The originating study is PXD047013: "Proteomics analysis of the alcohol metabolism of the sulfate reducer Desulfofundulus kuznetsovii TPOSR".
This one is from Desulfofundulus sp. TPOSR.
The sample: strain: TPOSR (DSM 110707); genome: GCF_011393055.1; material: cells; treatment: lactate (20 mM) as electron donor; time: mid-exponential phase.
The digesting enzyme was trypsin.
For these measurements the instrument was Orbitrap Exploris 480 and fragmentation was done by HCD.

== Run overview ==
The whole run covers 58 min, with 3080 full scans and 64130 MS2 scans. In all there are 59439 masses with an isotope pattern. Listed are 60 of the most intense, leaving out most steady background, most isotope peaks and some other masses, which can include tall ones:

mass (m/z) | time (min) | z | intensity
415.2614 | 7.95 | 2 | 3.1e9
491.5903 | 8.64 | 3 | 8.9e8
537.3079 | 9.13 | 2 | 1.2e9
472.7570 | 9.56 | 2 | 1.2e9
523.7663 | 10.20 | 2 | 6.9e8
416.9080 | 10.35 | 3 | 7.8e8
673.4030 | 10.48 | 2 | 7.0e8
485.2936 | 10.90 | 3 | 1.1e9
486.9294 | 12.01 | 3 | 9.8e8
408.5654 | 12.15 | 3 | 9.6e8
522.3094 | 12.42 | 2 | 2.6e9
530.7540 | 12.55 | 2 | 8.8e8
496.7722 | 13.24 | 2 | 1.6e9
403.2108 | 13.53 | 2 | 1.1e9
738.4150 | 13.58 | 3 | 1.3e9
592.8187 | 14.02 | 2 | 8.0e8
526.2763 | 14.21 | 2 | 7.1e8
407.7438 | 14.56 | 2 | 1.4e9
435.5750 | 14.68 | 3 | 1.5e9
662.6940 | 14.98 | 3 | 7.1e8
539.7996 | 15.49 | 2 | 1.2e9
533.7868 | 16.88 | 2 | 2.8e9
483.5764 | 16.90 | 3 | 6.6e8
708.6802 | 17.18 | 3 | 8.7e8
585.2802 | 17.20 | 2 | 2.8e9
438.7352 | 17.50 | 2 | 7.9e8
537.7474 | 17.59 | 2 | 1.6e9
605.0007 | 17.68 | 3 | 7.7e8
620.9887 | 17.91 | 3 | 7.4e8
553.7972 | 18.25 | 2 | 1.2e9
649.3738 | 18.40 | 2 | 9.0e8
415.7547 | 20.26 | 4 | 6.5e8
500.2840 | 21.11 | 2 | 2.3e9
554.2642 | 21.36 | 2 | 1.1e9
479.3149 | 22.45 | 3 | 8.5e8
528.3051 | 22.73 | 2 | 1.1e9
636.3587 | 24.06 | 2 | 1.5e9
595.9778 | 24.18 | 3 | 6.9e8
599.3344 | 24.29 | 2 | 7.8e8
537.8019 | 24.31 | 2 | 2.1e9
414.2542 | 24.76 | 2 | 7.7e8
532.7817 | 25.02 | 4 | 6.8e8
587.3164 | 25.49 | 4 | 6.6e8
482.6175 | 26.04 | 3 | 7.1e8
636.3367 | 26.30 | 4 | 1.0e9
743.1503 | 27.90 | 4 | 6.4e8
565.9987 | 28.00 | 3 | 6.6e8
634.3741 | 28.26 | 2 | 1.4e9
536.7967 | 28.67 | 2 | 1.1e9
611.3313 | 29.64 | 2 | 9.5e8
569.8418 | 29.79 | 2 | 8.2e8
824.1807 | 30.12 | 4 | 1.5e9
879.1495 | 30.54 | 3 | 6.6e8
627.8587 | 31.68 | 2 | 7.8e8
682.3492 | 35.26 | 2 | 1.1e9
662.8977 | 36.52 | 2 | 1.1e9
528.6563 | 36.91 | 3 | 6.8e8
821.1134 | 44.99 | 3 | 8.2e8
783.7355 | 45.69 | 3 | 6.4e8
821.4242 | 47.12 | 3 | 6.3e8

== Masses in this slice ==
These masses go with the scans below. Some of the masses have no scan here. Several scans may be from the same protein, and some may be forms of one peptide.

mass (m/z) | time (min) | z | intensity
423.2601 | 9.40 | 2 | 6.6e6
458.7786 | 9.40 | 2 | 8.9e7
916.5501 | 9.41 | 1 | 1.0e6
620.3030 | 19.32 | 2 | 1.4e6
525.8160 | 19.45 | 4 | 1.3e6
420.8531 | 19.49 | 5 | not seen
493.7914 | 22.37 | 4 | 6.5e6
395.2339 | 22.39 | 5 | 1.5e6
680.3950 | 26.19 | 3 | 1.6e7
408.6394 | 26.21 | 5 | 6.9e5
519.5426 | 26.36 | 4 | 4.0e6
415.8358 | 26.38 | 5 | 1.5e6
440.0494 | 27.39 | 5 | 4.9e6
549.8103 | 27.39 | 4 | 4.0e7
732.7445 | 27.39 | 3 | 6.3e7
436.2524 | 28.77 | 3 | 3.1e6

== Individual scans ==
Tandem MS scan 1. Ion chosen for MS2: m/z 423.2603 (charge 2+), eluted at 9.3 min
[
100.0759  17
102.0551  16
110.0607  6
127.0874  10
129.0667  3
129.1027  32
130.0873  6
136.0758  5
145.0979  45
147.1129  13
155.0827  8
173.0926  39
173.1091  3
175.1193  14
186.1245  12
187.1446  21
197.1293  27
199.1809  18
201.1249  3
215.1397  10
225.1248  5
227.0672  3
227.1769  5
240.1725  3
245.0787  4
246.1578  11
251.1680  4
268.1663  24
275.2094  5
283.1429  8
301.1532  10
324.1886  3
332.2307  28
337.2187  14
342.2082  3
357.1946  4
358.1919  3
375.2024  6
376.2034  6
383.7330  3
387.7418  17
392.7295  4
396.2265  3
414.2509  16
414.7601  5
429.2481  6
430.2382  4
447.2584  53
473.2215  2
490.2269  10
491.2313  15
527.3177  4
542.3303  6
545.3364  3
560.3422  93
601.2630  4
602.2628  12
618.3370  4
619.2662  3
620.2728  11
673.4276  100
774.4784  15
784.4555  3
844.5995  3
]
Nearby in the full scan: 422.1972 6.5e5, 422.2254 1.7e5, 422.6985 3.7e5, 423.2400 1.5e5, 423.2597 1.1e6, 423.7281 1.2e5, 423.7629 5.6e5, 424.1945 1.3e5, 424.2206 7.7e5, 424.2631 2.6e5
Annotated peaks: 129.1027 y1-H2O+ | 130.0873 y1-NH3+ | 145.0979 a2+ | 147.1129 y1+ | 155.0827 b2-H2O+ | 173.0926 b2+ | 186.1245 int GK | 187.1446 int TL-CO | 197.1293 int TL-H2O | 199.1809 int LI-CO | 215.1397 int TL | 227.1769 int LI | 268.1663 b3-H2O+ | 275.2094 y2+ | 301.1532 int DGK | 332.2307 y3+ | 337.2187 y6++ | 387.7418 y7++ | 414.2509 prec-H2O++ | 429.2481 y4-H2O+ | 447.2584 y4+ | 542.3303 y5-H2O+ | 560.3422 y5+ | 673.4276 y6+ | 774.4784 y7+
Shortlist:
  ATLIDGKK	secure

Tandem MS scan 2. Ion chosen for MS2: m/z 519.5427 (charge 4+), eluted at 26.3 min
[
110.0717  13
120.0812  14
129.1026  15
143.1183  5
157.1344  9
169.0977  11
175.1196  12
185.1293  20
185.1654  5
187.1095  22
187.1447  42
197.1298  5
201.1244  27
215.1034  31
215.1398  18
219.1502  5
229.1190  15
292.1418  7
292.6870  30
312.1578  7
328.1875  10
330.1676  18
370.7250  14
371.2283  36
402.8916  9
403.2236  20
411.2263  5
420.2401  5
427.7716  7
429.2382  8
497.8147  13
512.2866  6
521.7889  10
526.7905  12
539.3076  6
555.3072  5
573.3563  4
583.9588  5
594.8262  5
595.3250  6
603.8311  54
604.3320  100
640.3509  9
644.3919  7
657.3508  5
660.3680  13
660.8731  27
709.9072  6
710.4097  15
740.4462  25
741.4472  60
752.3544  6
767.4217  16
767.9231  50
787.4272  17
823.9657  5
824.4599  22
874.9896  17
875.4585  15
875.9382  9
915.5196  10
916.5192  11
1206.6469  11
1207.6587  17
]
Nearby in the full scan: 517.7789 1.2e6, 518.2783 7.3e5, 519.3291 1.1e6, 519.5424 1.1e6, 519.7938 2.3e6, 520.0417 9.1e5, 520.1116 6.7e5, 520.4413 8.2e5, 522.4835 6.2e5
Annotated peaks: 110.0717 Imm-H | 120.0812 Imm-F | 175.1196 y1+ | 187.1095 a2+ | 215.1034 b2+ | 292.1418 int PGH | 312.1578 int DIT-H2O | 328.1875 b3+ | 330.1676 int DIT | 402.8916 y11+++ | 411.2263 b4-H2O+ | 420.2401 int PGHK | 429.2382 b4+ | 526.7905 y9++ | 539.3076 y5+ | 555.3072 y10++ | 594.8262 y11-H2O++ | 595.3250 y11-NH3++ | 603.8311 y11++ | 640.3509 y6+ | 657.3508 b6+ | 660.3680 y12++ | 709.9072 y13++ | 767.4217 y14++ | 787.4272 y7+ | 823.9657 y15++ | 915.5196 y8+ | 916.5192 y8+ isotope | 1206.6469 y11+
Shortlist:
  VDITLDVLPGHKFTGHVAR	secure

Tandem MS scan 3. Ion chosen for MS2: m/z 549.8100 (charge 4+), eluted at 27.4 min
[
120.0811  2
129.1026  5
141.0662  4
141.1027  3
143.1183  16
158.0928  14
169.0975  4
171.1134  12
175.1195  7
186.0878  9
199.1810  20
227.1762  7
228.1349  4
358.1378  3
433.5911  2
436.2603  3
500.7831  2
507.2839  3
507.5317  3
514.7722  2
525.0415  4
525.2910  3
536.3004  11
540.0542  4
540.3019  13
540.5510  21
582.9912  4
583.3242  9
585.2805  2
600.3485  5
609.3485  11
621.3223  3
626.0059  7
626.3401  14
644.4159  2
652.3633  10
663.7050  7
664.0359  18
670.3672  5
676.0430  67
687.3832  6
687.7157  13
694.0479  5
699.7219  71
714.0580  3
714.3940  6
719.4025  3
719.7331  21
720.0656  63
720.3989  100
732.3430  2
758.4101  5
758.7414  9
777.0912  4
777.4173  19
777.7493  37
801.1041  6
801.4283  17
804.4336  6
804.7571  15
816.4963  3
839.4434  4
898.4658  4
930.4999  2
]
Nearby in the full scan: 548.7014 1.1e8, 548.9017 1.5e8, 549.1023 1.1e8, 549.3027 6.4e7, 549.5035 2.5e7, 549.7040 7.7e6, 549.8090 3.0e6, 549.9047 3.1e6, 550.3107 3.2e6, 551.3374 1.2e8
Annotated peaks: 143.1183 a2+ | 158.0928 y1-NH3+ | 171.1134 b2+ | 175.1195 y1+ | 433.5911 y11+++ | 436.2603 y7++ | 500.7831 y8++ | 507.2839 y17++++ | 507.5317 y17++++ isotope | 525.0415 y18++++ | 525.2910 y18++++ isotope | 536.3004 y9++ | 600.3485 y10++ | 609.3485 y15+++ | 652.3633 y16+++ | 676.0430 y17+++ | 699.7219 y18+++ | 898.4658 b8+
Shortlist:
  VAAEIREEVKAEVAQLRER	secure

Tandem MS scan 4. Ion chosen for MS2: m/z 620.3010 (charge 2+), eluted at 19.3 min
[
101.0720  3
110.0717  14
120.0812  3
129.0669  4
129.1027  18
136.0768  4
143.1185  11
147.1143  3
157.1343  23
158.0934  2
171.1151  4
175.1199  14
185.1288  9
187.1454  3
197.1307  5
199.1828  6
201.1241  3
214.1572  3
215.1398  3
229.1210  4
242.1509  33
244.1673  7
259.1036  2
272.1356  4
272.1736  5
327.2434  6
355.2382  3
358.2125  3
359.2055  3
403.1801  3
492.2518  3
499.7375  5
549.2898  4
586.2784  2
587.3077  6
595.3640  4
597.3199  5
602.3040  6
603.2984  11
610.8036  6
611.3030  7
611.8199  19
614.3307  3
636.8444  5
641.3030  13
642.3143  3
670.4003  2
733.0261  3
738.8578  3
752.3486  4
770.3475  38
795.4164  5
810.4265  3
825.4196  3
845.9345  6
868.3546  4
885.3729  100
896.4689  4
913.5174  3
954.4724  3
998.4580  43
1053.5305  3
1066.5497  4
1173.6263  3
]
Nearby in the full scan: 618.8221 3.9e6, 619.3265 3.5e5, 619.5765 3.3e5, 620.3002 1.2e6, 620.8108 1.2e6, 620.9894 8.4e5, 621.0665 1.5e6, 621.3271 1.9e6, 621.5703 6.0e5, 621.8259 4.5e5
Annotated peaks: none made
Shortlist: unidentified

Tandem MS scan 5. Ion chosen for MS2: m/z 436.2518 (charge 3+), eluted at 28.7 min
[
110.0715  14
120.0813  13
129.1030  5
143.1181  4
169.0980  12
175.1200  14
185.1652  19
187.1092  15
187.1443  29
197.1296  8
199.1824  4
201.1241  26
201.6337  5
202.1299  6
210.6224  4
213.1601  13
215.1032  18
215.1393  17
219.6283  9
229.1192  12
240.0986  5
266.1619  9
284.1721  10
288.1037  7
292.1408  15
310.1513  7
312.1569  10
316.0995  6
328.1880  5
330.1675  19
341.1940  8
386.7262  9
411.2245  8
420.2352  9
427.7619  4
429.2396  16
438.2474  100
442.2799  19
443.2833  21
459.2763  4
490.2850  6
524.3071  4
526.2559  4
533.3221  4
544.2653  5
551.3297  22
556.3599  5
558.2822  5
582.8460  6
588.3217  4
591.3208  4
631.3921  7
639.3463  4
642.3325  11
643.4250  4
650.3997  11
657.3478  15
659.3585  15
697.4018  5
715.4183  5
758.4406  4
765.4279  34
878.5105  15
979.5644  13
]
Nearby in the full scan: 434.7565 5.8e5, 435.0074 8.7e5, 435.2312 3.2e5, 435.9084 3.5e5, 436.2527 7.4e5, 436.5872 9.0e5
Relative to scan 2, the neutral mass is about 768.41 Da lighter. Recurring here: that scan's b2+, b3+, b4+ and b6+. Moved by the same mass, divided by the ion's charge: that scan's y11+ to 438.2474 (y4+ here), y11++ to 219.6283 (y4++ here).
Annotated peaks: 110.0715 Imm-H | 129.1030 y1-H2O+ | 185.1652 int VL-CO | 187.1092 a2+ | 187.1443 int IT-CO | 197.1296 int IT-H2O | 201.1241 int DI-CO | 202.1299 int DI-CO isotope | 213.1601 int VL | 215.1032 b2+ | 215.1393 int IT | 219.6283 y4++ | 229.1192 int DI | 266.1619 y2-H2O+ | 284.1721 y2+ | 292.1408 int PGH | 312.1569 int DIT-H2O | 328.1880 b3+ | 330.1675 int DIT | 341.1940 y3+ | 411.2245 b4-H2O+ | 420.2352 y4-H2O+ | 429.2396 b4+ | 438.2474 y4+ | 490.2850 y9++ | 524.3071 b5-H2O+ | 551.3297 y5+ | 650.3997 y6+ | 657.3478 b6+ | 765.4279 y7+ | 878.5105 y8+ | 979.5644 y9+
Shortlist:
  VDITLDVLPGHK	secure

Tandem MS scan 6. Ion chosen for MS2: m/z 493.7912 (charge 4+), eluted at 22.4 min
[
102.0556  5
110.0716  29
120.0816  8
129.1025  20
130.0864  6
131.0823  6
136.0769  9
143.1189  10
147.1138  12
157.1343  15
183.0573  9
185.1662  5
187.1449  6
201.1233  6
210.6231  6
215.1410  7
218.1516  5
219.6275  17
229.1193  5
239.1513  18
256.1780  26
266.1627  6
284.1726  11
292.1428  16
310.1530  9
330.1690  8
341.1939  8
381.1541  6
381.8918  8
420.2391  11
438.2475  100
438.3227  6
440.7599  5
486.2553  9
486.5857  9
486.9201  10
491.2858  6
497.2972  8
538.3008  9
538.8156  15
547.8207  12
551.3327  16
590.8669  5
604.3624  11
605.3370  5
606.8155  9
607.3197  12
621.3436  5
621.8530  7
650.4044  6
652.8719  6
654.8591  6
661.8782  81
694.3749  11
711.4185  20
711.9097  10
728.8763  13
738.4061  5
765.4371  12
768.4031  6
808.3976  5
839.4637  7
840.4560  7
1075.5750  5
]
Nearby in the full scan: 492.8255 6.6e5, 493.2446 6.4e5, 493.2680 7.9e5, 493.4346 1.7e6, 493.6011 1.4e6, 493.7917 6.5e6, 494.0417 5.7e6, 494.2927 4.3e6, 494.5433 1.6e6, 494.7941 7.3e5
Compared with scan 5, this peptide measures about 665.40 Da heavier. The peaks in common include that scan's y2+, y3+, y4+, y4++, y5+, y6+ and y7+.
Annotated peaks: 110.0716 Imm-H | 129.1025 y1-H2O+ | 130.0864 y1-NH3+ | 147.1138 y1+ | 187.1449 int IT-CO | 201.1233 int DI-CO | 215.1410 int IT | 219.6275 y4++ | 229.1193 int DI | 239.1513 b2-NH3+ | 256.1780 b2+ | 266.1627 y2-H2O+ | 284.1726 y2+ | 292.1428 int PGH | 330.1690 int DIT | 341.1939 y3+ | 420.2391 y4-H2O+ | 438.2475 y4+ | 440.7599 b8++ | 497.2972 b9++ | 538.8156 b10-H2O++ | 547.8207 b10++ | 551.3327 y5+ | 604.3624 b11++ | 650.4044 y6+ | 652.8719 b12-H2O++ | 661.8782 b12++ | 711.4185 b13++ | 765.4371 y7+
Shortlist:
  VRPGQKVDITLDVLPGHK	secure

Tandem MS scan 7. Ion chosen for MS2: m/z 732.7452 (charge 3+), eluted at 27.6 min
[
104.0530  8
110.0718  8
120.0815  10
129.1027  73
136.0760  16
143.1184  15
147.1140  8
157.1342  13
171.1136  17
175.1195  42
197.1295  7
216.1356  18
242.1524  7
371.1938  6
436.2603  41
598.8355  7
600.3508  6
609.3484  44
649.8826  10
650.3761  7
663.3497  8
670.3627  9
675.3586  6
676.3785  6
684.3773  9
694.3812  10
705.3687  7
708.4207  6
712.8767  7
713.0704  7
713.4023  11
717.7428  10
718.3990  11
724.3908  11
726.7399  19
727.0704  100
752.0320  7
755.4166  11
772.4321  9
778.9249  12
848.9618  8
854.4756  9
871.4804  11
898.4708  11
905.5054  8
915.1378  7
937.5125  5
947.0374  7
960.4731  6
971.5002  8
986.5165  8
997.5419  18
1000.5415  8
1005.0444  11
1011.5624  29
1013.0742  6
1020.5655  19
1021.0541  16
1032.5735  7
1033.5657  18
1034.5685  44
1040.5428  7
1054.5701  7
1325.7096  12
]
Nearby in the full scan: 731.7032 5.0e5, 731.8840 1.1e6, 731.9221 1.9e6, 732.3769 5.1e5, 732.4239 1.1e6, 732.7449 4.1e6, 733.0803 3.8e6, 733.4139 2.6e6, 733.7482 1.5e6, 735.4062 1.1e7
Same neutral mass as scan 3, at another charge and at about the same time. The peaks in common include scan 3's b2+, b8+, y1+, y7++ and y10++.
Annotated peaks: 143.1184 a2+ | 171.1136 b2+ | 175.1195 y1+ | 242.1524 b3+ | 371.1938 b4+ | 436.2603 y7++ | 598.8355 b11++ | 600.3508 y10++ | 649.8826 y11++ | 663.3497 b12++ | 684.3773 y5-NH3+ | 712.8767 b13++ | 726.7399 prec-H2O+++ | 727.0704 prec-NH3+++ | 755.4166 y6-NH3+ | 772.4321 y6+ | 778.9249 y13++ | 854.4756 y7-NH3+ | 898.4708 b8+ | 947.0374 b17++ | 997.5419 b9+ | 1000.5415 y8+ | 1005.0444 y17-NH3++ | 1011.5624 b18++ | 1040.5428 y18-NH3++ | 1054.5701 y9-NH3+ | 1325.7096 b12+
Shortlist:
  VAAEIREEVKAEVAQLRER	secure

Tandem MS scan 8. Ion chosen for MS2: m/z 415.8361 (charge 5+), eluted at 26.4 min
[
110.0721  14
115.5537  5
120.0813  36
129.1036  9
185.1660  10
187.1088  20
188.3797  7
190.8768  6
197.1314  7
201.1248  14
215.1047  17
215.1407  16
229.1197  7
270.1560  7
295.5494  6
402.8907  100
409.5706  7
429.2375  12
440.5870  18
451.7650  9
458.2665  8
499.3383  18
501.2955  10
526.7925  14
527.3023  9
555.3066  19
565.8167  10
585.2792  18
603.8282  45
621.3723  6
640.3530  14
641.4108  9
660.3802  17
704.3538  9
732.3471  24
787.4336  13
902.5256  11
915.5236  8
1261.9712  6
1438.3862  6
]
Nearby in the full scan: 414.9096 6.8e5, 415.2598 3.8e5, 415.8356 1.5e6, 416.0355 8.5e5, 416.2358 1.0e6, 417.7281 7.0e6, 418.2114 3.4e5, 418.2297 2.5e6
The same neutral mass as scan 2, in a different charge state and at about the same time. Recurring here: that scan's y6+, y7+, y8+, y9++, y10++, y11++, y11+++ and y12++.
Annotated peaks: 110.0721 Imm-H | 120.0813 Imm-F | 187.1088 a2+ | 197.1314 int IT-H2O | 201.1248 int DI-CO | 215.1047 b2+ | 215.1407 int IT | 229.1197 int DI | 270.1560 y5++ | 402.8907 y11+++ | 429.2375 b4+ | 440.5870 y12+++ | 458.2665 y8++ | 526.7925 y9++ | 555.3066 y10++ | 603.8282 y11++ | 640.3530 y6+ | 660.3802 y12++ | 787.4336 y7+ | 915.5236 y8+
Shortlist:
  VDITLDVLPGHKFTGHVAR	secure

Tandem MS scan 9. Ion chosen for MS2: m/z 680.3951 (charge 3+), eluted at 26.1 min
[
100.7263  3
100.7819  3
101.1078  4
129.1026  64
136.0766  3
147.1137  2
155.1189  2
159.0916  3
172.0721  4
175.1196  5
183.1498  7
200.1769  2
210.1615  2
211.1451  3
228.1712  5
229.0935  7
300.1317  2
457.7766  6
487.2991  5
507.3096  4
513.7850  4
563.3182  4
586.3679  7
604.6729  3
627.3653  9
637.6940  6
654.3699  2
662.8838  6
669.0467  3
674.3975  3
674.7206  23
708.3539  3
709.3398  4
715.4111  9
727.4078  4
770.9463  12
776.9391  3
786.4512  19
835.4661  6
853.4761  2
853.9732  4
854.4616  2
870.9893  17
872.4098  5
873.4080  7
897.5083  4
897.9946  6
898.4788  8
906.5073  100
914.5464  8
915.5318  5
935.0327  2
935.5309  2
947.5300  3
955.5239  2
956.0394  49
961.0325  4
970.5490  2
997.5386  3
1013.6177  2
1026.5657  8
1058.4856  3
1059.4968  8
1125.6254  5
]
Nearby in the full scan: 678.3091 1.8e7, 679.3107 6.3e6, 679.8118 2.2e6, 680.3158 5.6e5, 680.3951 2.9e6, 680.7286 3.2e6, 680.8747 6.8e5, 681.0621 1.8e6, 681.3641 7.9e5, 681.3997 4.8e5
Annotated peaks: 101.1078 a1+ | 175.1196 y1+ | 200.1769 a2+ | 210.1615 b2-H2O+ | 211.1451 b2-NH3+ | 228.1712 b2+ | 457.7766 y8++ | 487.2991 y4+ | 507.3096 y9++ | 513.7850 b9++ | 563.3182 b10++ | 586.3679 y5+ | 604.6729 y16+++ | 627.3653 b11++ | 637.6940 y17+++ | 654.3699 b12-NH3++ | 662.8838 b12++ | 674.3975 prec-H2O+++ | 674.7206 prec-NH3+++ | 715.4111 y6+ | 727.4078 b13++ | 770.9463 y13++ | 776.9391 b14++ | 786.4512 y7+ | 835.4661 y14++ | 870.9893 y15++ | 897.5083 b8+ | 897.9946 y16-NH3++ | 906.5073 y16++ | 914.5464 y8+ | 947.5300 y17-NH3++ | 956.0394 y17++ | 1013.6177 y9+ | 1026.5657 b9+ | 1125.6254 b10+
Shortlist:
  KVAAEIREEVKAEVAQLR	secure

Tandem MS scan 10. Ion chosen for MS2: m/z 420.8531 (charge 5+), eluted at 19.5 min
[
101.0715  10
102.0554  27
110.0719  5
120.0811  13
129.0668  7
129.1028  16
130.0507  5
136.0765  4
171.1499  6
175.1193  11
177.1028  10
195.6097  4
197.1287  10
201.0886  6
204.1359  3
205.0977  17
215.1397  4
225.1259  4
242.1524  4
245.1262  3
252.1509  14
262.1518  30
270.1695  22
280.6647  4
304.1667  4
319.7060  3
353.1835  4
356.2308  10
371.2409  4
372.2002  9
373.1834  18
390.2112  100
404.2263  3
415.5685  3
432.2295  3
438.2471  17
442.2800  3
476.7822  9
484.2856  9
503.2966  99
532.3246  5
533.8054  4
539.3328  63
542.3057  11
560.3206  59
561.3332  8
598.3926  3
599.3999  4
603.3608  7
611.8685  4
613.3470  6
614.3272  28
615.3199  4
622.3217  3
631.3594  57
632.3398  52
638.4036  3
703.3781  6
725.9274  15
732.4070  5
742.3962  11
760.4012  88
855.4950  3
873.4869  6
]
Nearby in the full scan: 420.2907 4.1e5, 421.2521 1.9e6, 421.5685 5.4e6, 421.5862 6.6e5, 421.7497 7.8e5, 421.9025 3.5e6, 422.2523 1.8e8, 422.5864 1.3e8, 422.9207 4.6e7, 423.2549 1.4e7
Compared with scan 6, the neutral mass is about 128.09 Da heavier. Recurring here: that scan's y4+. Shifted by that mass, divided by the ion's charge: that scan's b10++ to 611.8685 (b11++ here), b12++ to 725.9274 (b13++ here).
Annotated peaks: 101.0715 Imm-Q | 110.0719 Imm-H | 129.1028 y1-H2O+ | 438.2471 y4+ | 484.2856 b13+++ | 603.3608 b11-NH3++ | 611.8685 b11++ | 725.9274 b13++
Shortlist:
  KVRPGQKVDITLDVLPGHK	uncertain

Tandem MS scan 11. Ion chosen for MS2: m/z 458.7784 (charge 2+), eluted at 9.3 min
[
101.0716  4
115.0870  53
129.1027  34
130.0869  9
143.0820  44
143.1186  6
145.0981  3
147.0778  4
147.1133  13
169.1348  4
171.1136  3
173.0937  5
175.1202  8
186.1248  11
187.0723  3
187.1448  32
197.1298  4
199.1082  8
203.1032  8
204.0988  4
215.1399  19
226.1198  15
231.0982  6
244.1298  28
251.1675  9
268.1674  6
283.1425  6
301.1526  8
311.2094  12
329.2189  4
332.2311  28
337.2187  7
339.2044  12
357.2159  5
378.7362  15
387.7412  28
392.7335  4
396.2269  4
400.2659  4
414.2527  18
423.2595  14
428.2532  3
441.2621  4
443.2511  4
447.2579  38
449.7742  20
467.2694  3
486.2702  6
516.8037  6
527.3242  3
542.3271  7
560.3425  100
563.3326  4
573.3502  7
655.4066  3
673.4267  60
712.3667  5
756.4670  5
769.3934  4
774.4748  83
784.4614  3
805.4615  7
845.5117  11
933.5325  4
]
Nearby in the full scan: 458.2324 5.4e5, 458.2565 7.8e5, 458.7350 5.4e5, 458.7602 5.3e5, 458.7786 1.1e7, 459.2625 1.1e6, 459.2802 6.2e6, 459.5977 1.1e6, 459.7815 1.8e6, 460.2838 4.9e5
Against scan 1, this peptide measures about 71.04 Da heavier. The two peak together, so the shorter may have broken off the longer in the ion source. The peaks in common include scan 1's y1+, y3+, y4+, y5+, y6+, y6++, y7+ and y7++. Moved by the same mass: scan 1's b2+ to 244.1298 (b3+ here).
Annotated peaks: 115.0870 a2+ | 129.1027 y1-H2O+ | 130.0869 y1-NH3+ | 143.0820 b2+ | 145.0981 int AT-CO | 147.1133 y1+ | 173.0937 int AT | 186.1248 int GK | 187.1448 int TL-CO | 197.1298 int TL-H2O | 215.1399 int TL | 226.1198 b3-H2O+ | 244.1298 b3+ | 301.1526 int DGK | 329.2189 a4+ | 332.2311 y3+ | 337.2187 y6++ | 339.2044 b4-H2O+ | 357.2159 b4+ | 378.7362 y7-H2O++ | 387.7412 y7++ | 414.2527 y8-H2O++ | 423.2595 y8++ | 443.2511 int TLID | 447.2579 y4+ | 449.7742 prec-H2O++ | 542.3271 y5-H2O+ | 560.3425 y5+ | 673.4267 y6+ | 756.4670 y7-H2O+ | 774.4748 y7+ | 845.5117 y8+
Shortlist:
  AATLIDGKK	secure

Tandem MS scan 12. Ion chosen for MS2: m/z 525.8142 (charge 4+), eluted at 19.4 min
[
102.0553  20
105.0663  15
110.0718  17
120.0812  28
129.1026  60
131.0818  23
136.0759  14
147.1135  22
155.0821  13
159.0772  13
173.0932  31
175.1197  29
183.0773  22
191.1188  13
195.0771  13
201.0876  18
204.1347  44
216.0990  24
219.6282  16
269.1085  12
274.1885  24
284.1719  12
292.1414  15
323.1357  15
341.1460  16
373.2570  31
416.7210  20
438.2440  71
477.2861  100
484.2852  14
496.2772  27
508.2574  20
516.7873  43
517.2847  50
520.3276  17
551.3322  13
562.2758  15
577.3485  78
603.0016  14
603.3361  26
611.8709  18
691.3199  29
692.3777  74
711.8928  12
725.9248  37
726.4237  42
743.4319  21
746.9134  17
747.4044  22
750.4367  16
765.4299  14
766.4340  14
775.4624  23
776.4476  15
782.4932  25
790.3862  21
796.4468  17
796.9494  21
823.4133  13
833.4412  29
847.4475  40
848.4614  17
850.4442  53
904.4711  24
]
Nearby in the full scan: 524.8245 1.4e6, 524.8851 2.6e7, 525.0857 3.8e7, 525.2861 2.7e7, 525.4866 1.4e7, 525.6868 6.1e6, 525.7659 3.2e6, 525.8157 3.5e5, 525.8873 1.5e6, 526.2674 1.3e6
Relative to scan 6, the neutral mass is about 128.09 Da heavier. Recurring here: scan 6's y1+, y2+, y4+, y4++, y5+ and y7+. Moved by the same mass, divided by the ion's charge: that scan's b10++ to 611.8709 (b11++ here), b12++ to 725.9248 (b13++ here), b13++ to 775.4624 (b14++ here).
Annotated peaks: 110.0718 Imm-H | 129.1026 y1-H2O+ | 147.1135 y1+ | 219.6282 y4++ | 284.1719 y2+ | 438.2440 y4+ | 484.2852 b13+++ | 551.3322 y5+ | 611.8709 b11++ | 725.9248 b13++ | 726.4237 b13++ isotope | 765.4299 y7+ | 775.4624 b14++
Shortlist:
  KVRPGQKVDITLDVLPGHK	probable
Probable second peptide in the scan: EAGTDGFVVR/2 at m/z 525.77, with 175.1197 y1+ | 201.0876 b2+ | 274.1885 y2+ | 373.2570 y3+ | 520.3276 y4+ | 577.3485 y5+ | 692.3777 y6+ | 850.4442 y8+

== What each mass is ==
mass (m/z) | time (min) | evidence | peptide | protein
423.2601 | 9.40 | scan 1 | ATLIDGKK | folD
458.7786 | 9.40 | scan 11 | AATLIDGKK | folD
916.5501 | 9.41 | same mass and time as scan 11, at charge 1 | AATLIDGKK | folD
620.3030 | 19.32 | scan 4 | unknown | -
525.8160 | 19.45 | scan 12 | KVRPGQKVDITLDVLPGHK | Biotin-lipoyl like (A0A1M6I130)
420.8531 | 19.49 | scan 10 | KVRPGQKVDITLDVLPGHK (uncertain) | Biotin-lipoyl like (A0A1M6I130), if the peptide is right
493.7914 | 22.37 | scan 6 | VRPGQKVDITLDVLPGHK | Biotin-lipoyl like (A0A1M6I130)
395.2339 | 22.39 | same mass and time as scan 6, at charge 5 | VRPGQKVDITLDVLPGHK | Biotin-lipoyl like (A0A1M6I130)
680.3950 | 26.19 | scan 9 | KVAAEIREEVKAEVAQLR | folD
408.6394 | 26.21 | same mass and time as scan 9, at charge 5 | KVAAEIREEVKAEVAQLR | folD
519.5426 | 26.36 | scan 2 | VDITLDVLPGHKFTGHVAR | Biotin-lipoyl like (A0A1M6I130)
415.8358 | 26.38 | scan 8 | VDITLDVLPGHKFTGHVAR | Biotin-lipoyl like (A0A1M6I130)
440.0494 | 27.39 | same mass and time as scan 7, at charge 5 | VAAEIREEVKAEVAQLRER | folD
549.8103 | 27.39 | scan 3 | VAAEIREEVKAEVAQLRER | folD
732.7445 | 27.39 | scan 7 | VAAEIREEVKAEVAQLRER | folD
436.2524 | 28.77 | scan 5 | VDITLDVLPGHK | Biotin-lipoyl like (A0A1M6I130)

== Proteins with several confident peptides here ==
- Scans 1, 3, 7, 9 and 11: 4 peptides of Bifunctional protein FolD (folD, A0A1M6I5N1, Desulfofundulus thermosubterraneus). These scans cover residues 2-29 of its 283 residues.
- Scans 2, 5, 6, 8 and 12: 4 peptides of Biotin-lipoyl like (SAMN02745219_02167, A0A1M6I130, Desulfofundulus thermosubterraneus). These scans cover residues 138-163 of its 217 residues. Scan 10 may belong here too.